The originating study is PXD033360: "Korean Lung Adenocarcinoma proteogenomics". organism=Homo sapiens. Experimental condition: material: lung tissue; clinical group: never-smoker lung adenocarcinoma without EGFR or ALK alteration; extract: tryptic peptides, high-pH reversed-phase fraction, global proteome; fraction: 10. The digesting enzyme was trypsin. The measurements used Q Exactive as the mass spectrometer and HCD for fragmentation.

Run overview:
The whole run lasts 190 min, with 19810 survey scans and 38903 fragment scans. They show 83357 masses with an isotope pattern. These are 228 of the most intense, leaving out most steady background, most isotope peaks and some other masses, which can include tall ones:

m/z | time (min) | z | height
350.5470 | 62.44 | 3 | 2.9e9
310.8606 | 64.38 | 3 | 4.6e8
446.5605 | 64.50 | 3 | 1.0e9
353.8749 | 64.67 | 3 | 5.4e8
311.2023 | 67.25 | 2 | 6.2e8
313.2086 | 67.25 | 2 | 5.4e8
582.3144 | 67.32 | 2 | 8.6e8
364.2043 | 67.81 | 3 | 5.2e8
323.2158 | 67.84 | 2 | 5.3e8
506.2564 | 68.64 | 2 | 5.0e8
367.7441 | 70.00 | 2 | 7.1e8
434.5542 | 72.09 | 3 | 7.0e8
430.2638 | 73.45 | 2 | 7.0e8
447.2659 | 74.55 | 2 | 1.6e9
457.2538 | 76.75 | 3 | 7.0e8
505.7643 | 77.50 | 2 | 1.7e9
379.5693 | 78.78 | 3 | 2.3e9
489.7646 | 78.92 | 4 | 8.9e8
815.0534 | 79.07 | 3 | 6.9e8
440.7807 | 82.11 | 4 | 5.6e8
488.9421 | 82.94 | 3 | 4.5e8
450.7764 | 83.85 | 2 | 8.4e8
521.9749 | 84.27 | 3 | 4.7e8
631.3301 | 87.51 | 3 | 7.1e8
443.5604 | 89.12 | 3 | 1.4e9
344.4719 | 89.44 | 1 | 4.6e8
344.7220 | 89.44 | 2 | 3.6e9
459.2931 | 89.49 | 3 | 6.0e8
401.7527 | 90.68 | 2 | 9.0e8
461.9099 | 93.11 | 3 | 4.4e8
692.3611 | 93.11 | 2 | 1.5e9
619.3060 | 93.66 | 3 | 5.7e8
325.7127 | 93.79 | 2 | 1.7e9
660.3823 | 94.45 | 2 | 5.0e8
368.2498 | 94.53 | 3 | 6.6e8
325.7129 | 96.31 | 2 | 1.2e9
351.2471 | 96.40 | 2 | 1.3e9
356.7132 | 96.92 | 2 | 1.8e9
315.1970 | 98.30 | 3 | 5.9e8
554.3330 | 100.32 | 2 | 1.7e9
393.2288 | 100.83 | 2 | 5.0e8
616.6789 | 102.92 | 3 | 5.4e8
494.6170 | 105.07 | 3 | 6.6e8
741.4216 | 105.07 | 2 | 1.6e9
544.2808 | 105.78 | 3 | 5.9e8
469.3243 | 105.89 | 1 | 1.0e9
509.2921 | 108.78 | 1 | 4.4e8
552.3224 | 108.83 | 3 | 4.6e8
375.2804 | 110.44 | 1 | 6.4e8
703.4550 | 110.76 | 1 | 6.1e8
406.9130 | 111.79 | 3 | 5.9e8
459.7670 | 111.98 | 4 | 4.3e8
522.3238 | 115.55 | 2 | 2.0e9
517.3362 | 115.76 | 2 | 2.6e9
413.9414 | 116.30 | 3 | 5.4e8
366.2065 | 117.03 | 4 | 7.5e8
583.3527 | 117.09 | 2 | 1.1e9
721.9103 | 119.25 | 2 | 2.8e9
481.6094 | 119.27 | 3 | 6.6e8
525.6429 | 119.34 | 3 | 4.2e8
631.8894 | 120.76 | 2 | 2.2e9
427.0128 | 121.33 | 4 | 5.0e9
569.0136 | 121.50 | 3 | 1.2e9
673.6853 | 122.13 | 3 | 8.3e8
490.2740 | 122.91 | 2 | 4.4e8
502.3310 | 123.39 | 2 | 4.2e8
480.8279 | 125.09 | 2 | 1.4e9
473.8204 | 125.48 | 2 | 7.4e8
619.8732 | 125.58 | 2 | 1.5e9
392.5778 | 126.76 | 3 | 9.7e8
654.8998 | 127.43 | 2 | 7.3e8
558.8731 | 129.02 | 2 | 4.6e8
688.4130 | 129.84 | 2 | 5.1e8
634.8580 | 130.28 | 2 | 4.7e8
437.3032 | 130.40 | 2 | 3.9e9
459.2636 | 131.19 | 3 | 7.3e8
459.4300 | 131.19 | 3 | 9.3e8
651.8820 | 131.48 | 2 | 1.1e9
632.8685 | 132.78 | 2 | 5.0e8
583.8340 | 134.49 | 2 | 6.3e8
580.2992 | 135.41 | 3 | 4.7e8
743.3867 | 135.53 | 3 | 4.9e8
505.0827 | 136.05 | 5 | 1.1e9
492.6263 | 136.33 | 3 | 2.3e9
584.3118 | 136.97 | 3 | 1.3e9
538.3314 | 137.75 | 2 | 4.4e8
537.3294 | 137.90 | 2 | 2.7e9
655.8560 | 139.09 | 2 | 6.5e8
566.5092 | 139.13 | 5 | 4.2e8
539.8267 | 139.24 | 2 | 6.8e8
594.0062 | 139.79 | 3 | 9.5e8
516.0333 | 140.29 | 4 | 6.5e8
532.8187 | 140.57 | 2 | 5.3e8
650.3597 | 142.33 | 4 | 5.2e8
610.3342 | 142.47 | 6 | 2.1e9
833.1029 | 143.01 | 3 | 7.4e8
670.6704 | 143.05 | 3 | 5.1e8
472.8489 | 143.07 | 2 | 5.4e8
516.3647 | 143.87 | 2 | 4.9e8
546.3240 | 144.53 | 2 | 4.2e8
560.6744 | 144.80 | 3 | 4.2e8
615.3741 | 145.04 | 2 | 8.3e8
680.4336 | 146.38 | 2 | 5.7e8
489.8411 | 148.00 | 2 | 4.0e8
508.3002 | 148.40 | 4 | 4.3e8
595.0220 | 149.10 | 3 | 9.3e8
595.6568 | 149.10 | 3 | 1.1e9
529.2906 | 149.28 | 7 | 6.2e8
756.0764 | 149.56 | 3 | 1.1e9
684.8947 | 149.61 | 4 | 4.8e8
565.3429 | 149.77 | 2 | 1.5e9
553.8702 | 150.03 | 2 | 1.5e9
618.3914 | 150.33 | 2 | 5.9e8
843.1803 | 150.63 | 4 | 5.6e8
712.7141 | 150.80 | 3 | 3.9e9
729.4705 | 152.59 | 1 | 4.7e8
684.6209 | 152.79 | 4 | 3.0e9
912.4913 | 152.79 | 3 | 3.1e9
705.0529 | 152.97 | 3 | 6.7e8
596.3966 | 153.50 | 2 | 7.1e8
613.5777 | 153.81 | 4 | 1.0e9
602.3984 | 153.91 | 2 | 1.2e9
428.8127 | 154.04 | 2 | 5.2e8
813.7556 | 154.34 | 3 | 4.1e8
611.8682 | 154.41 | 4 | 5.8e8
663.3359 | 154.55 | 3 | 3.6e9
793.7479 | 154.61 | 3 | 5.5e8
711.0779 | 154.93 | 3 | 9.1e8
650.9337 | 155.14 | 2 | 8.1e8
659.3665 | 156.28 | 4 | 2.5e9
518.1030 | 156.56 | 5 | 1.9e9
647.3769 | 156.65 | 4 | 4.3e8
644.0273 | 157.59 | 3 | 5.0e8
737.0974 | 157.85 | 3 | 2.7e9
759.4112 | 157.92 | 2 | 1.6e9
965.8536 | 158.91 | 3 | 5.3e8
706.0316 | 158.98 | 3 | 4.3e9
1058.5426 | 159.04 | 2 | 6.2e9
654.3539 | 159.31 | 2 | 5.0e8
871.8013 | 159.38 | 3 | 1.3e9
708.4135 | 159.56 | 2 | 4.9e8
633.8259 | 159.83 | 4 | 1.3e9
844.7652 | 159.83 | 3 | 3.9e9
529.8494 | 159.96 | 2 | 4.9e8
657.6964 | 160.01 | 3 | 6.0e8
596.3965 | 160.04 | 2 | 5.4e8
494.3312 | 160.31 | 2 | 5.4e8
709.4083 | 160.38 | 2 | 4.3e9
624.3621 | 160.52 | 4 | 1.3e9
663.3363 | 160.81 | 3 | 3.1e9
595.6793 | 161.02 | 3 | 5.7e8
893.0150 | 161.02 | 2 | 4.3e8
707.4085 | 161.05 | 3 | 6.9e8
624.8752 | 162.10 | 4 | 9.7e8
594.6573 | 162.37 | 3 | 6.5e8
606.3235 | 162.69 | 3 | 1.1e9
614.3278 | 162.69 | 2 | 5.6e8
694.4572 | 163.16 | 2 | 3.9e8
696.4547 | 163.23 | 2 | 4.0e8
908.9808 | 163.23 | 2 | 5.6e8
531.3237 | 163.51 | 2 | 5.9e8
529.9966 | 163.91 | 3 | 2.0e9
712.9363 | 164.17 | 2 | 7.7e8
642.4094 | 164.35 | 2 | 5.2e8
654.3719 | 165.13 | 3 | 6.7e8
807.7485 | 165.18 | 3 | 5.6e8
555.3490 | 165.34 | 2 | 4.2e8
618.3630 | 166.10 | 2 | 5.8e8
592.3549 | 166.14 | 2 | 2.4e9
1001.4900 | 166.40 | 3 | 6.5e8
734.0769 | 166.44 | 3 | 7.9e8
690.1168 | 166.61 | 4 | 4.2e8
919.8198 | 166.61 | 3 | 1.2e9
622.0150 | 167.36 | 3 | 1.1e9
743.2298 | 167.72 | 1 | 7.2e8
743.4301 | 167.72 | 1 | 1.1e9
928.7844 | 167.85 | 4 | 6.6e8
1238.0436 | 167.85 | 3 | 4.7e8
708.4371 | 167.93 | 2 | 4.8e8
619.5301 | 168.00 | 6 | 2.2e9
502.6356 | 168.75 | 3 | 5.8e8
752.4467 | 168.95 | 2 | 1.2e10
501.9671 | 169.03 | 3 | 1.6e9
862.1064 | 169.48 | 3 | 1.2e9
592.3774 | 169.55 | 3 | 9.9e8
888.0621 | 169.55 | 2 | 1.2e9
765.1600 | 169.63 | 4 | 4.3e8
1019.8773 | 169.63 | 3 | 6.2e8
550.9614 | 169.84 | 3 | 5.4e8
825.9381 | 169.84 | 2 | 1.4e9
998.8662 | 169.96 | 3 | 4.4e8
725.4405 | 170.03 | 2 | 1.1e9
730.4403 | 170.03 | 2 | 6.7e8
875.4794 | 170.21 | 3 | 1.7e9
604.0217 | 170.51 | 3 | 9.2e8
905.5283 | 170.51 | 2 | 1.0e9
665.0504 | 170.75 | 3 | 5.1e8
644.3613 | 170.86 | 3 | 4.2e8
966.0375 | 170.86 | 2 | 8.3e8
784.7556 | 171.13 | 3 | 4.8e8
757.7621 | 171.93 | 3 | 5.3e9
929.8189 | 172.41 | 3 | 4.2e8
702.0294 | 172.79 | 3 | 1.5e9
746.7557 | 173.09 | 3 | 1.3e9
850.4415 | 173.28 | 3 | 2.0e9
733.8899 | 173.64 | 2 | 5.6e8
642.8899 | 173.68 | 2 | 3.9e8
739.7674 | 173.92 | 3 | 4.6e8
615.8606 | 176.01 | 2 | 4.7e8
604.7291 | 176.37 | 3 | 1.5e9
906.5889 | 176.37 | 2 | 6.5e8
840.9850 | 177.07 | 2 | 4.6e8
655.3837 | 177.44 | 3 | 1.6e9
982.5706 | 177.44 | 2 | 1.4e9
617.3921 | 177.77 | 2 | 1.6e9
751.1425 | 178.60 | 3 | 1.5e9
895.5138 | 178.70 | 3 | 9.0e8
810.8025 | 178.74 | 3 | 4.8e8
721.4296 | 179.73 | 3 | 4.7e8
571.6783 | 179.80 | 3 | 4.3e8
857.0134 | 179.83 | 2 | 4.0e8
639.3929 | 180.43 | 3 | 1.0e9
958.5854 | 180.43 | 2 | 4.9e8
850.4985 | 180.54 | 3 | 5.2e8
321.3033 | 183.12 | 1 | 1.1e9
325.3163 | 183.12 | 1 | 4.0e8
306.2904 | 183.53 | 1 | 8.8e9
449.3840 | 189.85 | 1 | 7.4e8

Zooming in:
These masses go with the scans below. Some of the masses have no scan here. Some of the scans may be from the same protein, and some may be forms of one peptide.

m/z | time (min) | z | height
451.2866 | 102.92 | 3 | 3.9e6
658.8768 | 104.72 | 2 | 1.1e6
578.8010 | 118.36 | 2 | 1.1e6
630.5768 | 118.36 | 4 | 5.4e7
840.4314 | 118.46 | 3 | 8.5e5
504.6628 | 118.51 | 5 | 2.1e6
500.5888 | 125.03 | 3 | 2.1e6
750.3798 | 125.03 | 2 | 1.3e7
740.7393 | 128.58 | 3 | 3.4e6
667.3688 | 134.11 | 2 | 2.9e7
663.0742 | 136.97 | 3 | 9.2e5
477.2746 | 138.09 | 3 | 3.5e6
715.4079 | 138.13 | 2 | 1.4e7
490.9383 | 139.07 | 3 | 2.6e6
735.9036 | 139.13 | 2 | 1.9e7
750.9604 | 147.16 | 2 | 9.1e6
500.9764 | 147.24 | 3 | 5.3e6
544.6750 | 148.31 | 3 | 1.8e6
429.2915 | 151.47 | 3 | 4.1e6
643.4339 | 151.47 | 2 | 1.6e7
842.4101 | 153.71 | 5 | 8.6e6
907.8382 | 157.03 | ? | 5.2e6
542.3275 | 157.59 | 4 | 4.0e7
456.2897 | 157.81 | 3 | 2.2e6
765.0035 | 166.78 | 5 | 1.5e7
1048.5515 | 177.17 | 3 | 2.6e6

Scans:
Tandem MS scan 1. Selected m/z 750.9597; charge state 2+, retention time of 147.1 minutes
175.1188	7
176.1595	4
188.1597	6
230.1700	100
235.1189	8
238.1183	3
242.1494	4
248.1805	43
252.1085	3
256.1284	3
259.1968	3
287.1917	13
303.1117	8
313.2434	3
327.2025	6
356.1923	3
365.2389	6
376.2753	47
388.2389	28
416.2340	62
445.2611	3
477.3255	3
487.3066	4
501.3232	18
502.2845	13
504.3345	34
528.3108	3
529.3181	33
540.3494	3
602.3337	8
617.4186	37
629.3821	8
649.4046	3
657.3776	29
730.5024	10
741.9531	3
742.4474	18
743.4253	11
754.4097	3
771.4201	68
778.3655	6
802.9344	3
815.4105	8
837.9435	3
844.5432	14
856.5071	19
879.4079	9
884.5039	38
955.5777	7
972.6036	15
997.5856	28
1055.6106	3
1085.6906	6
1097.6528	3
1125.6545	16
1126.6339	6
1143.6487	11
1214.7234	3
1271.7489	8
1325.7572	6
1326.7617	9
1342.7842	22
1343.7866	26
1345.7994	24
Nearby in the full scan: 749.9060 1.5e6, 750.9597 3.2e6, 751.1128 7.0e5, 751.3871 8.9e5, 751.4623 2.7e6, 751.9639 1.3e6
Matched peaks: {"y1 +K(tmt)": 376.28, "y2 +Q": 504.33, "y3 +L": 617.42, "y4 +I": 730.50, "y5 +N": 844.54, "y6 +Q": 972.60, "y7 +I": 1085.69, "y8 +E": 1214.72, "b1 +(tmt)-G": 287.19, "b2 +E": 416.23, "b3 +I": 529.32, "b4 +Q": 657.38, "b5 +N": 771.42, "b6 +I": 884.50, "b7 +L": 997.59, "b8 +Q": 1125.65, "y2-17": 487.31, "y6-17": 955.58, "a1": 259.20, "a2": 388.24, "a3": 501.32, "a4": 629.38, "a5": 743.43, "a6": 856.51, "a8": 1097.65, "precursor-18^2": 741.95, "precursor-17^2": 742.45, "internal IQ": 242.15, "internal IQN": 356.19, "intact tag": 230.17}
Putative peptide: (tmt)-GEIQNILQK(tmt) (high)
Source protein: Plasma kallikrein (KLKB1, P03952)

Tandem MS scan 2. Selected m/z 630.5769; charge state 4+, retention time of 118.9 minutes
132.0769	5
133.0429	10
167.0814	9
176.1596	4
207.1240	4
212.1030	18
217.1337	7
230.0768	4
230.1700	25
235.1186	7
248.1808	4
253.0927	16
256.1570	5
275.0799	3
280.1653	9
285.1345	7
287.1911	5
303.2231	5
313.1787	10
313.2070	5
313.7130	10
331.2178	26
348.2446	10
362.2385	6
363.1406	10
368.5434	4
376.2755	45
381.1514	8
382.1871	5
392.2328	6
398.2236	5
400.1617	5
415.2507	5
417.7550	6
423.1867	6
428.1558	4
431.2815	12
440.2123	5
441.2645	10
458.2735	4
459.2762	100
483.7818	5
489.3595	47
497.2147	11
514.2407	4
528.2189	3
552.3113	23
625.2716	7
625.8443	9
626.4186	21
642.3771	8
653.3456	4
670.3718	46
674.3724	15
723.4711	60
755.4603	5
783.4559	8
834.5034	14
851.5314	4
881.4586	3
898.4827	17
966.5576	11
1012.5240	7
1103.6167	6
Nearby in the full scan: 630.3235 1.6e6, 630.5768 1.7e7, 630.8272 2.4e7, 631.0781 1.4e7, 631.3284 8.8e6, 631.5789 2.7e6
Matched peaks: {"y1 +K(tmt)": 376.28, "y2 +L": 489.36, "y3 +H": 626.42, "y3^2": 313.71, "y4 +P": 723.47, "y4^2": 362.24, "y5 +Q": 851.53, "y6 +D": 966.56, "y6^2": 483.78, "y7 +H": 1103.62, "y7^2": 552.31, "y7^3": 368.54, "y8^2 +F": 625.84, "y9^2 +P": 674.37, "b1 +(tmt)-T": 331.22, "b2 +Q": 459.28, "b4 +PN": 670.37, "b5 +L": 783.46, "b6 +D": 898.48, "b7 +N": 1012.52, "y5-17": 834.50, "y5-17^2": 417.76, "b2-18": 441.26, "b4-17": 653.35, "b6-17": 881.46, "a1": 303.22, "a2": 431.28, "a4": 642.38, "a5": 755.46, "internal PH-28": 207.12, "internal PN": 212.10, "internal DN": 230.08, "internal PH": 235.12, "internal HD": 253.09, "internal NC(cam)": 275.08, "internal FH": 285.13, "internal HDQ": 381.15, "internal PFH": 382.19, "internal FHD": 400.16, "internal PNLD": 440.21, "internal PFHD": 497.21, "internal FHDQ": 528.22, "internal PFHDQ": 625.27, "imm(C(cam))": 133.04, "intact tag": 230.17}
Putative peptide: (tmt)-TQPNLDNC(cam)PFHDQPHLK(tmt) (high)
Source protein: Cystatin-C (CST3, P01034)

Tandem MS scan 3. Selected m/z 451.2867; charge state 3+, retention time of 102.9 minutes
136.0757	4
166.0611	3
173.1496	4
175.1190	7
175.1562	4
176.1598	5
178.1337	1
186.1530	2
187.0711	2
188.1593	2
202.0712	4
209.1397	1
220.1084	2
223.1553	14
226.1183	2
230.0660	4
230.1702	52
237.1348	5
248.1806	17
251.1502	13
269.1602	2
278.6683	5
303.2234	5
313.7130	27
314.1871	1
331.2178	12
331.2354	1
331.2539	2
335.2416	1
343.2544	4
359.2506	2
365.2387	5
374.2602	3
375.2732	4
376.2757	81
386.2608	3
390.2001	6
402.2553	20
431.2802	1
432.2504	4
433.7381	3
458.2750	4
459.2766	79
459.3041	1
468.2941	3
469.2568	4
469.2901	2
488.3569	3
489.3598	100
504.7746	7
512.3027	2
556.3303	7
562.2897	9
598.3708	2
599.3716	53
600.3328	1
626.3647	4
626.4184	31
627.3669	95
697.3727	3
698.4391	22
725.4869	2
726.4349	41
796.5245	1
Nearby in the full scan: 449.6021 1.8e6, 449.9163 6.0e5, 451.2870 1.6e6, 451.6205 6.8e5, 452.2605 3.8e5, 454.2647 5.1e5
Matched peaks: {"y1 +K(tmt)": 376.28, "y2 +L": 489.36, "y3 +H": 626.42, "y3^2": 313.71, "y4 +V": 725.49, "y5 +A": 796.52, "b1 +(tmt)-T": 331.22, "b2 +A": 402.26, "b3 +G": 459.28, "b4 +P": 556.33, "b5 +A": 627.37, "b6 +V": 726.43, "b7^2 +H": 432.25, "y1-17": 359.25, "a1": 303.22, "a2": 374.26, "a3": 431.28, "a5": 599.37, "a6": 698.44, "internal VH-28": 209.14, "internal HL-28": 223.16, "internal AGP": 226.12, "internal VH": 237.13, "internal HL": 251.15, "intact tag": 230.17}
Putative peptide: (tmt)-TAGPAVHLK(tmt) (high)
Source protein: Mediator of RNA polymerase II transcription subunit 16 (MED16, Q9Y2X0)

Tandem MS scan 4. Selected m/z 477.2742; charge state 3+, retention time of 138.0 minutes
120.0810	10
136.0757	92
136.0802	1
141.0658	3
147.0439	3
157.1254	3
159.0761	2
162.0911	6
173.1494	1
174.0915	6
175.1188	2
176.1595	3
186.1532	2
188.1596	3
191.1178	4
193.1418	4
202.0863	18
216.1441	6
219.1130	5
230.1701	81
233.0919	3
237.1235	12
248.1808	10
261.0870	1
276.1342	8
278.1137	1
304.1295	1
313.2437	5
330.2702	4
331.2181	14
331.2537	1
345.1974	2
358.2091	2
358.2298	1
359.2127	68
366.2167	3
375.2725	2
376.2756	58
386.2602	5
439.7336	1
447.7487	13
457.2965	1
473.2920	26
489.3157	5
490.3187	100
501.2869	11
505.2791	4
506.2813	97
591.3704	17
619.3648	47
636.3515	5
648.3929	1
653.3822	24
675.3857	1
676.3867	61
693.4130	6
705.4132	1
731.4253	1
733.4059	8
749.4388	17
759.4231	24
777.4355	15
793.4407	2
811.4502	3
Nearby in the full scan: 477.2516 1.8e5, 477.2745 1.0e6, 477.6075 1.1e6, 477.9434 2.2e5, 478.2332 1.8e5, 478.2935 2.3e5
Matched peaks: {"y1 +K(tmt)": 376.28, "y2 +N": 490.32, "y3 +Y": 653.38, "y5 +GT": 811.45, "b1 +(tmt)-E": 359.21, "b2 +F": 506.28, "b3 +L": 619.36, "b4 +G": 676.39, "b5 +T": 777.44, "y2-17": 473.29, "y3-17": 636.35, "y5-18": 793.44, "b5-18": 759.42, "a1": 331.22, "a3": 591.37, "a4": 648.39, "a5": 749.44, "internal GT-18": 141.07, "internal GT": 159.08, "internal YN": 278.11, "imm(F)": 120.08, "imm(Y)": 136.08, "intact tag": 230.17}
Putative peptide: (tmt)-EFLGTYNK(tmt) (high)
Source protein: Mitochondrial import inner membrane translocase subunit Tim9 (TIMM9, Q9Y5J7)

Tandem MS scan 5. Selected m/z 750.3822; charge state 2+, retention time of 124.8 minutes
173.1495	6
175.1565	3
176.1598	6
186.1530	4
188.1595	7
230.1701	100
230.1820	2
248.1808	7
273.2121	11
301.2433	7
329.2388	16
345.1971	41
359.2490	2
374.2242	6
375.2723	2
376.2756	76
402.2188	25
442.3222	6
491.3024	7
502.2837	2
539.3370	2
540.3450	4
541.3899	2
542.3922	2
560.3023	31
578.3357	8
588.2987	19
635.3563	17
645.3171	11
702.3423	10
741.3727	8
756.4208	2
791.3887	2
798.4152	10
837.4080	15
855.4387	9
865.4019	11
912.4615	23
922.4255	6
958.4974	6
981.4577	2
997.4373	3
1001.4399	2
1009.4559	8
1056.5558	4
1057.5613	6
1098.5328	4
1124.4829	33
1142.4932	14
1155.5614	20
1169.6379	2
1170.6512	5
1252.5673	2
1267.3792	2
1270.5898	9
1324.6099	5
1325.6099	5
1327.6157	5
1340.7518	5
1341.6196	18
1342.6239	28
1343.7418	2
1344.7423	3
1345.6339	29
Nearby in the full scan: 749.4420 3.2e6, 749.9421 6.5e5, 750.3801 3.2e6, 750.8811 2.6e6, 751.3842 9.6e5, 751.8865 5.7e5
Matched peaks: {"y1 +K(tmt)": 376.28, "y2 +D": 491.30, "y3 +S": 578.34, "y4 +G": 635.36, "y5 +Y": 798.42, "y6 +G": 855.44, "y7 +G": 912.46, "y8 +W": 1098.53, "y9 +G": 1155.56, "b1 +(tmt)-D": 345.20, "b2 +G": 402.22, "b3 +W": 588.30, "b4 +G": 645.32, "b5 +G": 702.34, "b6 +Y": 865.40, "b7 +G": 922.43, "b8 +S": 1009.46, "b9 +D": 1124.48, "y1-17": 359.25, "a2": 374.22, "a3": 560.30, "a6": 837.41, "a8": 981.46, "precursor-18^2": 741.37, "intact tag": 230.17}
Putative peptide: (tmt)-DGWGGYGSDK(tmt) (high)
Source protein: Scaffold attachment factor B1 (SAFB, Q15424) (or a close relative)

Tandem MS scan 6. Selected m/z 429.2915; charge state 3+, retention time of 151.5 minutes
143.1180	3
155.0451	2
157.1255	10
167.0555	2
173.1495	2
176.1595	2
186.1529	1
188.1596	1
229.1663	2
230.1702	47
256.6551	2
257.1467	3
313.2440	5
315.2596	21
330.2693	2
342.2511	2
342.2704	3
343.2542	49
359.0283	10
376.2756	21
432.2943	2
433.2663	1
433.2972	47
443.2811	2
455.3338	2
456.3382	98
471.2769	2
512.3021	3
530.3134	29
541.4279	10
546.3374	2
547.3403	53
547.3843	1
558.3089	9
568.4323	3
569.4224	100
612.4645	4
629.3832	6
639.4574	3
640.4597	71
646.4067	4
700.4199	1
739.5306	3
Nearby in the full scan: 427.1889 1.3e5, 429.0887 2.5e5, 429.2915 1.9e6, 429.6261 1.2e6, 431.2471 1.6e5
Matched peaks: {"y1 +K(tmt)": 376.28, "y2 +G": 433.30, "y3 +N": 547.34, "y4 +V": 646.41, "b1 +(tmt)-I": 343.25, "b2 +L": 456.34, "b3 +L": 569.42, "b4 +A": 640.46, "b5 +V": 739.53, "y3-17": 530.31, "y4-17": 629.38, "y5-17": 700.42, "a1": 315.26, "a3": 541.43, "a4": 612.46, "intact tag": 230.17}
Putative peptide: (tmt)-ILLAVNGK(tmt) (high)
Source protein: Membrane-associated progesterone receptor component 2 (PGRMC2, O15173)

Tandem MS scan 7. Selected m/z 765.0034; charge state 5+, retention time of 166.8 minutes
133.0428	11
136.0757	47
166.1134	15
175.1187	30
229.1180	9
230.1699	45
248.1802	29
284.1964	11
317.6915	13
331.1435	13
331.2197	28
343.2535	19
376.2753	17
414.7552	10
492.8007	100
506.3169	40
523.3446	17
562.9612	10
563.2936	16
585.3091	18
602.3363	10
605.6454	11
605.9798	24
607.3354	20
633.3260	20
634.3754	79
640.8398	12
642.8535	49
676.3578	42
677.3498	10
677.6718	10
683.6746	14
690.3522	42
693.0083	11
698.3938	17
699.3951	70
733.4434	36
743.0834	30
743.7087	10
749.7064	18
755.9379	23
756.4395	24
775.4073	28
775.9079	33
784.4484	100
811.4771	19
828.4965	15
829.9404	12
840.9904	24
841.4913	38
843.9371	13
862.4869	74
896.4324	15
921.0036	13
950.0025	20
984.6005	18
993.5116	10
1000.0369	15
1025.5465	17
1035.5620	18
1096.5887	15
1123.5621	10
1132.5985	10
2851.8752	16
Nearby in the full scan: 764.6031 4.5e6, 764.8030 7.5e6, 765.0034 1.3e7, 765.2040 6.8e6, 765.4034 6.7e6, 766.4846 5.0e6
Matched peaks: {"y1 +R": 175.12, "y2 +R": 331.22, "y2^2": 166.11, "y5 +AAE": 602.34, "y7 +LL": 828.50, "y7^2": 414.76, "y9 +GV": 984.60, "y9^2": 492.80, "y11^2 +ND": 607.34, "y12^2 +A": 642.85, "y13^2 +L": 699.40, "y14^2 +I": 755.94, "y15^2 +G": 784.45, "y16^2 +L": 840.99, "y17^2 +C(cam)": 921.00, "y19^2 +GT": 1000.04, "y20^2 +A": 1035.56, "y22^2 +GH": 1132.60, "b1 +(tmt)-L": 343.25, "b2 +Y": 506.32, "b3 +Q": 634.38, "b4 +V": 733.44, "b5 +E": 862.49, "b6 +Y": 1025.55, "b7 +A": 1096.59, "y5-17": 585.31, "y6-17": 698.39, "y7-17": 811.48, "internal VE": 229.12, "internal LGI": 284.20, "internal C(cam)LG": 331.14, "imm(C(cam))": 133.04, "imm(Y)": 136.08, "intact tag": 230.17, "y14^2 13C": 756.44, "y16^2 13C": 841.49}
Putative peptide: (tmt)-LYQVEYAM(ox)EAIGHAGTC(cam)LGILANDGVLLAAERR isolated at M+1 (high)
Source protein: Proteasome subunit alpha type-4 (PSMA4, P25789)

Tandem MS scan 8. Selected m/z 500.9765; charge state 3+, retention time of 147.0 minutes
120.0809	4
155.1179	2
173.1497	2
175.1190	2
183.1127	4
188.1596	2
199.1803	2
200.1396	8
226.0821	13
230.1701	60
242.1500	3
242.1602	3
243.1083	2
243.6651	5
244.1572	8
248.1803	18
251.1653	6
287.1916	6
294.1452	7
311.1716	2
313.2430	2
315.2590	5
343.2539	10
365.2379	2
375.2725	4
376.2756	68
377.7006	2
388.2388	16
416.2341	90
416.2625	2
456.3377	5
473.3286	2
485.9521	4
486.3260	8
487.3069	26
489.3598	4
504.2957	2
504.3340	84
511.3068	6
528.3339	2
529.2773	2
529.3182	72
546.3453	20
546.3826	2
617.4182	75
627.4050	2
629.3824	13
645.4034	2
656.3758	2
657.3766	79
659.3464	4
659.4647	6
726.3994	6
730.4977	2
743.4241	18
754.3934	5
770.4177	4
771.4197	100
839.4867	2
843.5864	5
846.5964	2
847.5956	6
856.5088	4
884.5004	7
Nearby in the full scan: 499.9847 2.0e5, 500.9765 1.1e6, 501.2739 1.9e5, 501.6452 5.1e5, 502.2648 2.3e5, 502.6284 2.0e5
Same neutral mass as scan 1, at another charge and at about the same time. Recurring here: scan 1's b3, b4, b5, b6, y1, y2, y3 and y4.
Matched peaks: {"y1 +K(tmt)": 376.28, "y2 +Q": 504.33, "y3 +L": 617.42, "y4 +I": 730.50, "b1 +(tmt)-G": 287.19, "b2 +E": 416.23, "b3 +I": 529.32, "b4 +Q": 657.38, "b5 +N": 771.42, "b6 +I": 884.50, "y2-18": 486.33, "y2-17": 487.31, "y2-17^2": 244.16, "b3-18": 511.31, "b5-17": 754.39, "a2": 388.24, "a4": 629.38, "a5": 743.42, "a6": 856.51, "internal IQ": 242.15, "internal QN": 243.11, "intact tag": 230.17}
Putative peptide: (tmt)-GEIQNILQK(tmt) (high)
Source protein: Plasma kallikrein (KLKB1, P03952)

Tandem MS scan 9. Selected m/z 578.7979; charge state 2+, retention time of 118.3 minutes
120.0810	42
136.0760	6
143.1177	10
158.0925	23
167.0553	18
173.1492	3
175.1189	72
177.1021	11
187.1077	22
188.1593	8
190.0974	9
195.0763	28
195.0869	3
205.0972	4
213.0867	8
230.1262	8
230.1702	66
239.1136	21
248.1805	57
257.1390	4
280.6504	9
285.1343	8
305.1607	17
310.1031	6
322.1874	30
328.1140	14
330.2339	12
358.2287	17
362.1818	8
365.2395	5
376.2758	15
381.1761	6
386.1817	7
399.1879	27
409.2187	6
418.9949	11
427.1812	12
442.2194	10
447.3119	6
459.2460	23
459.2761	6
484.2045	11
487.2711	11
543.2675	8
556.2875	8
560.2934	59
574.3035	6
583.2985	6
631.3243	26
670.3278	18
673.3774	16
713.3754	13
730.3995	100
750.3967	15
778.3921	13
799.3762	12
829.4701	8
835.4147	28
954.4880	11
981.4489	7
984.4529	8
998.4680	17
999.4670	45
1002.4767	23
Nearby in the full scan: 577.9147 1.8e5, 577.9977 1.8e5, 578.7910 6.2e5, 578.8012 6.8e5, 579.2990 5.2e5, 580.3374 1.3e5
Matched peaks: {"y1 +R": 175.12, "y2 +F": 322.19, "y5 +GFG": 583.30, "y6 +S": 670.33, "y7 +E": 799.38, "b1 +(tmt)-Q": 358.23, "b2 +E": 487.27, "b3 +S": 574.30, "b4 +G": 631.32, "b5 +F": 778.39, "b6 +G": 835.41, "y1-17": 158.09, "y2-17": 305.16, "y3-17": 362.18, "b3-18": 556.29, "a1": 330.23, "a2": 459.28, "a5": 750.40, "imm(F)": 120.08, "intact tag": 230.17}
Putative peptide: (tmt)-QESGFGFR (fairly high)
Source protein: Membrane-associated guanylate kinase, WW and PDZ domain-containing protein 3 (MAGI3, Q5TCQ9)

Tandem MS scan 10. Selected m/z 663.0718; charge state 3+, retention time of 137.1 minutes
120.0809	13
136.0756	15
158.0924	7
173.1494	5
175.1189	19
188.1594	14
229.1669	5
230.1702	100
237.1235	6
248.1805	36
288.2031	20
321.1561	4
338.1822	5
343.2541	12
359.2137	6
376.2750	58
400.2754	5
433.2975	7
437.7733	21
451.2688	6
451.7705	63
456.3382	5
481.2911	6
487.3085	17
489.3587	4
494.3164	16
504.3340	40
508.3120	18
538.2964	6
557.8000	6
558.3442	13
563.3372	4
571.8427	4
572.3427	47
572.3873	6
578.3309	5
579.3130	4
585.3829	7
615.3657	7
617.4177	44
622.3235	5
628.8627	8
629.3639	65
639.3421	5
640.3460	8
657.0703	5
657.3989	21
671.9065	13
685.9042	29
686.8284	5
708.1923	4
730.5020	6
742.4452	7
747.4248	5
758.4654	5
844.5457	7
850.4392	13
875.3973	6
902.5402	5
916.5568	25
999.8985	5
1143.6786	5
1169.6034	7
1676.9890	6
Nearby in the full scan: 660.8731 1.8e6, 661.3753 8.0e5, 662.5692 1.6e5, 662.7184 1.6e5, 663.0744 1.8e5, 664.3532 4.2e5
Relative to scan 8, this peptide measures about 486.29 Da heavier. The peaks in common include scan 8's y1, y2, y3 and y4. Moved by the same mass: that scan's b2 to 902.54 (b4 here), b4 to 1143.68 (b6 here).
Matched peaks: {"y1 +K(tmt)": 376.28, "y2 +Q": 504.33, "y3 +L": 617.42, "y4 +I": 730.50, "y5 +N": 844.55, "b1 +(tmt)-E": 359.21, "b4 +K(tmt)GE": 902.54, "b4^2": 451.77, "b5^2 +I": 508.31, "b6 +Q": 1143.68, "b6^2": 572.34, "b7^2 +N": 629.36, "b8^2 +I": 685.90, "b9^2 +L": 742.45, "y2-17": 487.31, "b6-18^2": 563.34, "precursor-18^3": 657.07, "precursor-17^3": 657.40, "intact tag": 230.17}
Putative peptide: (tmt)-EK(tmt)GEIQNILQK(tmt) (fairly high)
Source protein: Plasma kallikrein (KLKB1, P03952)

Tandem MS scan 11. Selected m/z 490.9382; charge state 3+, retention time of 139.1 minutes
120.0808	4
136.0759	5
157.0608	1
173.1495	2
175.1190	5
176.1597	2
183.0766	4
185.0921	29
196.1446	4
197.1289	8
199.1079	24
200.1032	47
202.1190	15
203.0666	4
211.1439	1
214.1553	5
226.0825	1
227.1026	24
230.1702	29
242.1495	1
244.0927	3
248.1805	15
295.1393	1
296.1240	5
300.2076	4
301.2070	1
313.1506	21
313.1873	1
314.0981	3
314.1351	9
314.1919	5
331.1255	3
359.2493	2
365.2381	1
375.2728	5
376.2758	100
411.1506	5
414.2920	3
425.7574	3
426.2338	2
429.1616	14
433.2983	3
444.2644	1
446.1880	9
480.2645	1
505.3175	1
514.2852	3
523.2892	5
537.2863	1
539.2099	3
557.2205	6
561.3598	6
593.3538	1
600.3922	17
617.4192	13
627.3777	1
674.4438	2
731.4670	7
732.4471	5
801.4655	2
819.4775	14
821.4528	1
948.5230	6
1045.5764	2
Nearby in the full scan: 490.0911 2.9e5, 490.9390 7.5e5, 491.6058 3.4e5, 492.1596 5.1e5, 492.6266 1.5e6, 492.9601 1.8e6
Matched peaks: {"y1 +K(tmt)": 376.28, "y3 +QI": 617.42, "y4 +D": 732.45, "y5 +S": 819.48, "y6 +E": 948.52, "y7 +P": 1045.58, "b2 +(ac)-AA": 185.09, "b3 +Q": 313.15, "b4 +I": 426.23, "b5 +P": 523.29, "y1-17": 359.25, "y3-17": 600.39, "y5-18": 801.47, "y7-18^2": 514.29, "b3-18": 295.14, "b3-17": 296.12, "internal PE-28": 199.11, "internal AQ": 200.10, "internal SD": 203.07, "internal IP": 211.14, "internal QI-28": 214.16, "internal PE": 227.10, "internal QI": 242.15, "internal DQ": 244.09, "internal AQI": 313.19, "internal PES": 314.14, "internal SDQ": 331.13, "internal PESD": 429.16, "internal PESDQ": 557.22, "intact tag": 230.17}
Putative peptide: (ac)-AAQIPESDQIK(tmt) (high)
Source protein: Mitochondrial import inner membrane translocase subunit Tim9 (TIMM9, Q9Y5J7)

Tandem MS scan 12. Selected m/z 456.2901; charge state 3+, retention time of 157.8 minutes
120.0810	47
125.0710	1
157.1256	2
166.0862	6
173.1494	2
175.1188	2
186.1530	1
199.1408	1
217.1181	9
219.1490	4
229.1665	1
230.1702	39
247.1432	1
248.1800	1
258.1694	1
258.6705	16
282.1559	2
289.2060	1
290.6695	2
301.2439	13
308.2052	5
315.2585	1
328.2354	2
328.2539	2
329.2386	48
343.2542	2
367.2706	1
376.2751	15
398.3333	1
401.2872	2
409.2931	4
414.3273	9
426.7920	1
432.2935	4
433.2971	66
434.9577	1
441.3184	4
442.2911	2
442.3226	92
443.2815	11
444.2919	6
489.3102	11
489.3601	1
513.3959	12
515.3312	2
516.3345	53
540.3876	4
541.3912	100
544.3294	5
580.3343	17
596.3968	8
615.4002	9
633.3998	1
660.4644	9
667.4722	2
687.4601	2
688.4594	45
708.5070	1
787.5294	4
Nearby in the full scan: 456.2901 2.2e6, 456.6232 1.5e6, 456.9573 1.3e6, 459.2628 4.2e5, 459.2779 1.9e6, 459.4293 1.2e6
Matched peaks: {"y1 +K(tmt)": 376.28, "y2 +G": 433.30, "y3 +M(ox)": 580.33, "y3^2": 290.67, "b1 +(tmt)-V": 329.24, "b2 +L": 442.32, "b3 +V": 541.39, "b4 +F": 688.46, "b5 +V": 787.53, "y3-64": 516.33, "y3-64^2": 258.67, "y3-17^2": 282.16, "y4-64": 615.40, "a1": 301.24, "a2": 414.33, "a3": 513.40, "a4": 660.46, "precursor-64^3": 434.96, "internal VF-28": 219.15, "internal VF": 247.14, "imm(F)": 120.08, "intact tag": 230.17}
Putative peptide: (tmt)-VLVFVM(ox)GK(tmt) (high)
Source protein: Profilin-2 (PFN2, P35080)

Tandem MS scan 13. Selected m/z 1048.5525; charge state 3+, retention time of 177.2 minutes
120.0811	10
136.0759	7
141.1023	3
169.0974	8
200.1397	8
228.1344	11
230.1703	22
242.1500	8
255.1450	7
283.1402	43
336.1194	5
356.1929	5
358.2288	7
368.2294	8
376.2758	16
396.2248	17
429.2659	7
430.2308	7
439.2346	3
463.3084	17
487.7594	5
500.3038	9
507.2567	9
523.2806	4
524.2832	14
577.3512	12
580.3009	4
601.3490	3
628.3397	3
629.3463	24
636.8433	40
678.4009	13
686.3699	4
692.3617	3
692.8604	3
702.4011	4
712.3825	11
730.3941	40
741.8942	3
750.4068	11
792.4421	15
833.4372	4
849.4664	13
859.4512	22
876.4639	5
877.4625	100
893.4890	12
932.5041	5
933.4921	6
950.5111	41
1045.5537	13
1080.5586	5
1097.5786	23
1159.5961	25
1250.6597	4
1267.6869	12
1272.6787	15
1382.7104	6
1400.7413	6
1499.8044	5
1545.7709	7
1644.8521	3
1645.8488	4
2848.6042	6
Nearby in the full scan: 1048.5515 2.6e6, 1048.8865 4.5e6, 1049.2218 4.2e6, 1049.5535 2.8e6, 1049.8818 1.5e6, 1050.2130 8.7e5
Matched peaks: {"y1 +K(tmt)": 376.28, "y2 +S": 463.31, "y3 +N": 577.35, "y4 +T": 678.40, "y5 +N": 792.44, "y6 +T": 893.49, "y7 +G": 950.51, "y8 +F": 1097.58, "y10 +GL": 1267.69, "y11 +D": 1382.71, "y12 +Y": 1545.77, "y13 +V": 1644.85, "b1 +(tmt)-Q": 358.23, "b2 +A": 429.27, "b3 +A": 500.30, "b4 +E": 629.35, "b5 +T": 730.39, "b6 +F": 877.46, "b8 +PA": 1045.55, "b9 +N": 1159.60, "b10 +I": 1272.68, "b11 +Q": 1400.74, "b12 +V": 1499.80, "y6-17": 876.46, "y7-18": 932.50, "y7-17": 933.49, "y8-17": 1080.56, "y10-17": 1250.66, "b5-18": 712.38, "b6-18": 859.45, "a4": 601.35, "a5": 702.40, "a6": 849.47, "internal PA-28": 141.10, "internal PA": 169.10, "internal NI-28": 200.14, "internal NI": 228.13, "internal IQ": 242.15, "internal PAN": 283.14, "internal YDG": 336.12, "internal NIQ": 356.19, "internal PANI": 396.22, "internal PANIQ": 524.28, "imm(F)": 120.08, "imm(Y)": 136.08, "intact tag": 230.17, "y13 13C": 1645.85}
Putative peptide: (tmt)-QAAETFPANIQVVYDGLFGTNTNSK(tmt) (high)
Source protein: Proteasome adapter and scaffold protein ECM29 (ECPAS, Q5VYK3)

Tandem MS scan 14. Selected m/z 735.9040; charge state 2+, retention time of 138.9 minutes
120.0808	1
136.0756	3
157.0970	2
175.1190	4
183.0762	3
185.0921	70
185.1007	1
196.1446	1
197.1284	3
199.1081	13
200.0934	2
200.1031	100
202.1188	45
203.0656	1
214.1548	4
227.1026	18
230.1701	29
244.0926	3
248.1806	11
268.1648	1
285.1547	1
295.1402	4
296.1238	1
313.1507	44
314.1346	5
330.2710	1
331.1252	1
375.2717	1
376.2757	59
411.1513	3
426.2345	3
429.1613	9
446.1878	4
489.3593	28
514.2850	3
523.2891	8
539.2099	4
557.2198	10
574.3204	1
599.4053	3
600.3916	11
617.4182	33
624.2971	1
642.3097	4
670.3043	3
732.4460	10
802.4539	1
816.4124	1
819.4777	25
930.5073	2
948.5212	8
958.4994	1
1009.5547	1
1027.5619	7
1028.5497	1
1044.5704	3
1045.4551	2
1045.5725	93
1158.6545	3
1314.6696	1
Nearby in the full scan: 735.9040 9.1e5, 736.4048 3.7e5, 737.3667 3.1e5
The same neutral mass as scan 11, at another charge and at about the same time. The peaks in common include scan 11's b4, b5, y1, y3, y4, y5, y6 and y7.
Matched peaks: {"y1 +K(tmt)": 376.28, "y2 +I": 489.36, "y3 +Q": 617.42, "y4 +D": 732.45, "y5 +S": 819.48, "y6 +E": 948.52, "y7 +P": 1045.57, "y8 +I": 1158.65, "b2 +(ac)-AA": 185.09, "b3 +Q": 313.15, "b4 +I": 426.23, "b5 +P": 523.29, "y3-18": 599.41, "y3-17": 600.39, "y5-17": 802.45, "y6-18": 930.51, "y7-18": 1027.56, "y7-17": 1028.55, "y7-18^2": 514.29, "b3-18": 295.14, "b3-17": 296.12, "a2": 157.10, "a3": 285.15, "internal PE-28": 199.11, "internal AQ": 200.10, "internal SD": 203.07, "internal PE": 227.10, "internal DQ": 244.09, "internal PES": 314.13, "internal SDQ": 331.13, "internal PESD": 429.16, "internal PESDQ": 557.22, "internal PESDQI": 670.30, "intact tag": 230.17}
Putative peptide: (ac)-AAQIPESDQIK(tmt) (high)
Source protein: Mitochondrial import inner membrane translocase subunit Tim9 (TIMM9, Q9Y5J7)

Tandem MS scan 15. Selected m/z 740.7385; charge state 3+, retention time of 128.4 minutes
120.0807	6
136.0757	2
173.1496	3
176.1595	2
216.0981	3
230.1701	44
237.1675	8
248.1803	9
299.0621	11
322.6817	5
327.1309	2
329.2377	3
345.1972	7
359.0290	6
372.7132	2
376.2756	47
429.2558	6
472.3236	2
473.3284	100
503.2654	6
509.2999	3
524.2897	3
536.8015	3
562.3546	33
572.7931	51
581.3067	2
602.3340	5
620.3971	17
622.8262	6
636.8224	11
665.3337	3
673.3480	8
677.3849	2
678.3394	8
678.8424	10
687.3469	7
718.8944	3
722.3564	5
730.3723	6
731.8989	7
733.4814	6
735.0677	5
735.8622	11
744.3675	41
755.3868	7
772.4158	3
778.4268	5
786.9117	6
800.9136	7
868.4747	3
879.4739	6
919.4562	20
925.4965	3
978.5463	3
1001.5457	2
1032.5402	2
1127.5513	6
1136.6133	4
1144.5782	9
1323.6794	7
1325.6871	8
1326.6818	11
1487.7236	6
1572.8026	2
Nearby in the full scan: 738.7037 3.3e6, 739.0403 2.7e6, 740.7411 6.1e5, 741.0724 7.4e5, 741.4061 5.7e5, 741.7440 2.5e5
Matched peaks: {"y1 +K(tmt)": 376.28, "y2 +P": 473.33, "y2^2": 237.17, "y3 +F": 620.40, "y4 +L": 733.48, "b3^2 +(tmt)-ERE": 322.68, "b4 +Q": 772.42, "b8": 1144.58, "b8^2": 572.79, "b9^2 +Q": 636.82, "b10^2 +T": 687.35, "b11 +N": 1487.72, "b11^2": 744.37, "b12^2 +L": 800.91, "b4-17": 755.39, "b5-17": 868.47, "b6-17": 925.50, "b8-17": 1127.55, "b10-18^2": 678.34, "precursor-17^3": 735.07, "internal TN": 216.10, "imm(F)": 120.08, "intact tag": 230.17, "b10-18^2 13C": 678.84}
Putative peptide: (tmt)-EREQLGSDQTNLFPK(tmt) (high)
Source protein: Late secretory pathway protein AVL9 homolog (AVL9, Q8NBF6)

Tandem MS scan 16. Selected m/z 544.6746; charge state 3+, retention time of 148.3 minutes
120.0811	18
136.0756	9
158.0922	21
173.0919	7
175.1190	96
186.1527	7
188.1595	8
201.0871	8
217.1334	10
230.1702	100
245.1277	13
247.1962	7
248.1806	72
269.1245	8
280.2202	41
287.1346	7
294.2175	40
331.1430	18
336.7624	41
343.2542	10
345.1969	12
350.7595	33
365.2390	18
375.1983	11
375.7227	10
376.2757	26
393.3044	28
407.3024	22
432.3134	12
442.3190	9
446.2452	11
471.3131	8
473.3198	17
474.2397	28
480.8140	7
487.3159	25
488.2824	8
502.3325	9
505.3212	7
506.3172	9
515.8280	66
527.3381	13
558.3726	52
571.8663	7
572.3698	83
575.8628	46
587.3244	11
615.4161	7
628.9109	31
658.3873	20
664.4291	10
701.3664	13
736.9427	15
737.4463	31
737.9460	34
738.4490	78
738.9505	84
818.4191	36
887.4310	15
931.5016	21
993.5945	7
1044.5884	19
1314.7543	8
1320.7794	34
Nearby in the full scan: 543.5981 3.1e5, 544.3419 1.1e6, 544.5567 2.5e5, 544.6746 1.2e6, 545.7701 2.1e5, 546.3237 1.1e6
Matched peaks: none made
Putative peptide: no peptide assigned

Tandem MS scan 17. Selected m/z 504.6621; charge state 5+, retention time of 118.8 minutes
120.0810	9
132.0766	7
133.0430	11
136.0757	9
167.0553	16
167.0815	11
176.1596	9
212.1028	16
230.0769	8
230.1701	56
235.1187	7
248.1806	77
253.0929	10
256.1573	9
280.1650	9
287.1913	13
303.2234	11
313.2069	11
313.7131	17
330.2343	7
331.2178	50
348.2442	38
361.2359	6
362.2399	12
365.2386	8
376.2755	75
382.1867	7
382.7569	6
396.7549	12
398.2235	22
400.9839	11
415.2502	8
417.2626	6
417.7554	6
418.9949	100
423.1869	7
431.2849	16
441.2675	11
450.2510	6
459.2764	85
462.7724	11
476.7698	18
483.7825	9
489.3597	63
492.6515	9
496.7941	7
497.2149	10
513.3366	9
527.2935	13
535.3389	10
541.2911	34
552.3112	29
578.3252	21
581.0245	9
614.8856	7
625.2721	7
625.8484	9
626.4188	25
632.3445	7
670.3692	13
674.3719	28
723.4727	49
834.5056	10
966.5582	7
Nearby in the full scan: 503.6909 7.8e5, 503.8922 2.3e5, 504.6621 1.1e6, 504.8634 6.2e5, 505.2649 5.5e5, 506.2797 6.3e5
Same neutral mass as scan 2, at another charge and at about the same time. Shared peaks include that scan's y3^2, y4, y4^2, y6, y6^2, y7^2, y8^2 and y9^2.
Matched peaks: {"y1 +K(tmt)": 376.28, "y2 +L": 489.36, "y3 +H": 626.42, "y3^2": 313.71, "y4 +P": 723.47, "y4^2": 362.24, "y6 +DQ": 966.56, "y6^2": 483.78, "y7^2 +H": 552.31, "y8^2 +F": 625.85, "y9^2 +P": 674.37, "b1 +(tmt)-T": 331.22, "b2 +Q": 459.28, "b4 +PN": 670.37, "y5-17": 834.51, "y5-17^2": 417.76, "b2-18": 441.27, "a1": 303.22, "a2": 431.28, "internal PN": 212.10, "internal DN": 230.08, "internal PH": 235.12, "internal HD": 253.09, "internal PFH": 382.19, "internal PFHD": 497.21, "internal PFHDQ": 625.27, "imm(F)": 120.08, "imm(C(cam))": 133.04, "intact tag": 230.17}
Putative peptide: (tmt)-TQPNLDNC(cam)PFHDQPHLK(tmt) (high)
Source protein: Cystatin-C (CST3, P01034)

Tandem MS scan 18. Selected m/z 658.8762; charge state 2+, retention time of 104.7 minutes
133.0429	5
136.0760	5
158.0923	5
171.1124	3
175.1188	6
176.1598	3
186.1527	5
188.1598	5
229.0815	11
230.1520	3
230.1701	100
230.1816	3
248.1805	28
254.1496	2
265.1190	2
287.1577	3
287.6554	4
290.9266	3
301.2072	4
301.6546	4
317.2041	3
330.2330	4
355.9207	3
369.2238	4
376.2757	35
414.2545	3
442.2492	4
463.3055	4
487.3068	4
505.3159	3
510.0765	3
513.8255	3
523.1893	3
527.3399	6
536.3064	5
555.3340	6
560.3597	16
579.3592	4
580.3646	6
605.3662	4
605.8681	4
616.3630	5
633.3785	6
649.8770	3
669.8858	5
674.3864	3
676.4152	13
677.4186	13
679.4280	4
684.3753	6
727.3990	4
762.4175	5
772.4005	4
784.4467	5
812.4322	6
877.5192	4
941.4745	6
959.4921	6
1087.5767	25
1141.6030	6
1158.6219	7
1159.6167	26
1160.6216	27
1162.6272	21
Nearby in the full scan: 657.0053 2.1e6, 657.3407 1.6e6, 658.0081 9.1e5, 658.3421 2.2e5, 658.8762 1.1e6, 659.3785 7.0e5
Matched peaks: {"y1 +K(tmt)": 376.28, "y3 +EQ": 633.38, "y4 +E": 762.42, "b2 +(tmt)-PD": 442.25, "b3 +L": 555.33, "b4 +E": 684.38, "b6 +EQ": 941.47, "y2-17": 487.31, "a2": 414.25, "a3": 527.34, "precursor-18^2": 649.88, "intact tag": 230.17}
Putative peptide: (tmt)-PDLEEQK(tmt) (very low)

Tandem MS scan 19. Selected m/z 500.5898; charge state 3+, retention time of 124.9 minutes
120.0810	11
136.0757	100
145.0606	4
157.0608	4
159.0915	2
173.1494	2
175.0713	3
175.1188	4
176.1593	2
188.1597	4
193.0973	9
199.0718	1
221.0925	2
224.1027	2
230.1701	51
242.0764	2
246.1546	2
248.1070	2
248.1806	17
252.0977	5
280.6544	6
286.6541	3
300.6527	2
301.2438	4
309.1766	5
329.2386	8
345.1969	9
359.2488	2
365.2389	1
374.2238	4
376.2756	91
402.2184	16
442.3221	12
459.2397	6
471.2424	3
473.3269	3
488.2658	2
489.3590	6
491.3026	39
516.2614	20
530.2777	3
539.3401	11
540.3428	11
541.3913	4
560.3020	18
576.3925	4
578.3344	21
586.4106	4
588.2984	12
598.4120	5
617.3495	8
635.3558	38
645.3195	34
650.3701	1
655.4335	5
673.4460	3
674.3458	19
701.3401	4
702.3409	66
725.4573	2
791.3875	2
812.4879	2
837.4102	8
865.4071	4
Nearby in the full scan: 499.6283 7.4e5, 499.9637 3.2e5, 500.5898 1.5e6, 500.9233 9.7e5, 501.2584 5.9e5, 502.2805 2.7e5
Same neutral mass as scan 5, at another charge and at about the same time. Recurring here: scan 5's b3, b4, b5, b6, y1, y2, y3 and y4.
Matched peaks: {"y1 +K(tmt)": 376.28, "y2 +D": 491.30, "y2^2": 246.15, "y3 +S": 578.33, "y4 +G": 635.36, "b1 +(tmt)-D": 345.20, "b2 +G": 402.22, "b3 +W": 588.30, "b4 +G": 645.32, "b5 +G": 702.34, "b6 +Y": 865.41, "y1-17": 359.25, "y4-18": 617.35, "y4-18^2": 309.18, "a2": 374.22, "a3": 560.30, "a5": 674.35, "a6": 837.41, "internal GS": 145.06, "internal GY-28": 193.10, "internal GY": 221.09, "imm(Y)": 136.08, "imm(W)": 159.09, "intact tag": 230.17}
Putative peptide: (tmt)-DGWGGYGSDK(tmt) (high)
Source protein: Scaffold attachment factor B1 (SAFB, Q15424) (or a close relative)

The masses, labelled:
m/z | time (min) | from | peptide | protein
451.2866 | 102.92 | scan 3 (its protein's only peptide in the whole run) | (tmt)-TAGPAVHLK(tmt) | MED16 (rests on one peptide)
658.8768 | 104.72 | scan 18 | (tmt)-PDLEEQK(tmt) (only a guess) | -
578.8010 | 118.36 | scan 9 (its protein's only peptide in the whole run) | (tmt)-QESGFGFR | MAGI3 (rests on one peptide)
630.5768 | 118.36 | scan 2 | (tmt)-TQPNLDNC(cam)PFHDQPHLK(tmt) | CST3
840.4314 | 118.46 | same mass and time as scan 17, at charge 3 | (tmt)-TQPNLDNC(cam)PFHDQPHLK(tmt) | CST3
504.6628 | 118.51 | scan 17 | (tmt)-TQPNLDNC(cam)PFHDQPHLK(tmt) | CST3
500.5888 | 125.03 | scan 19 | (tmt)-DGWGGYGSDK(tmt) | SAFB (or a close relative)
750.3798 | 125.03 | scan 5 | (tmt)-DGWGGYGSDK(tmt) | SAFB (or a close relative)
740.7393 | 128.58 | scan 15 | (tmt)-EREQLGSDQTNLFPK(tmt) | AVL9
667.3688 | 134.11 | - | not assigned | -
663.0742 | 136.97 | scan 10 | (tmt)-EK(tmt)GEIQNILQK(tmt) | KLKB1
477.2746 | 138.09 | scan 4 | (tmt)-EFLGTYNK(tmt) | TIMM9
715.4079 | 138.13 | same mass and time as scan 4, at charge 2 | (tmt)-EFLGTYNK(tmt) | TIMM9
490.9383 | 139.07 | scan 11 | (ac)-AAQIPESDQIK(tmt) | TIMM9
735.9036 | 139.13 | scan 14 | (ac)-AAQIPESDQIK(tmt) | TIMM9
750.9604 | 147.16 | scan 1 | (tmt)-GEIQNILQK(tmt) | KLKB1
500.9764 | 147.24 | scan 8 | (tmt)-GEIQNILQK(tmt) | KLKB1
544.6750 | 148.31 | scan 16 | not assigned | -
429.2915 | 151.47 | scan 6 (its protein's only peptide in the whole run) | (tmt)-ILLAVNGK(tmt) | PGRMC2 (rests on one peptide)
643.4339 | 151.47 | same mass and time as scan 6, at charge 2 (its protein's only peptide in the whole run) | (tmt)-ILLAVNGK(tmt) | PGRMC2 (rests on one peptide)
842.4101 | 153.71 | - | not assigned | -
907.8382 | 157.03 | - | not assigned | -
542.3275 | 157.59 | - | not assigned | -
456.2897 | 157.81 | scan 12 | (tmt)-VLVFVM(ox)GK(tmt) | PFN2
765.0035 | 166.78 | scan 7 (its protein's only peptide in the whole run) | (tmt)-LYQVEYAM(ox)EAIGHAGTC(cam)LGILANDGVLLAAERR isolated at M+1 | PSMA4 (rests on one peptide)
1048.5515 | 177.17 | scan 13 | (tmt)-QAAETFPANIQVVYDGLFGTNTNSK(tmt) | ECPAS

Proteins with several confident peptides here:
- Scans 1, 8 and 10: 2 peptides of Plasma kallikrein (KLKB1, P03952). These scans cover residues 527-537 of its 638 residues.
- Scans 4, 11 and 14: 2 peptides of Mitochondrial import inner membrane translocase subunit Tim9 (TIMM9, Q9Y5J7). These scans cover residues 2-12 and 16-23 of its 89 residues.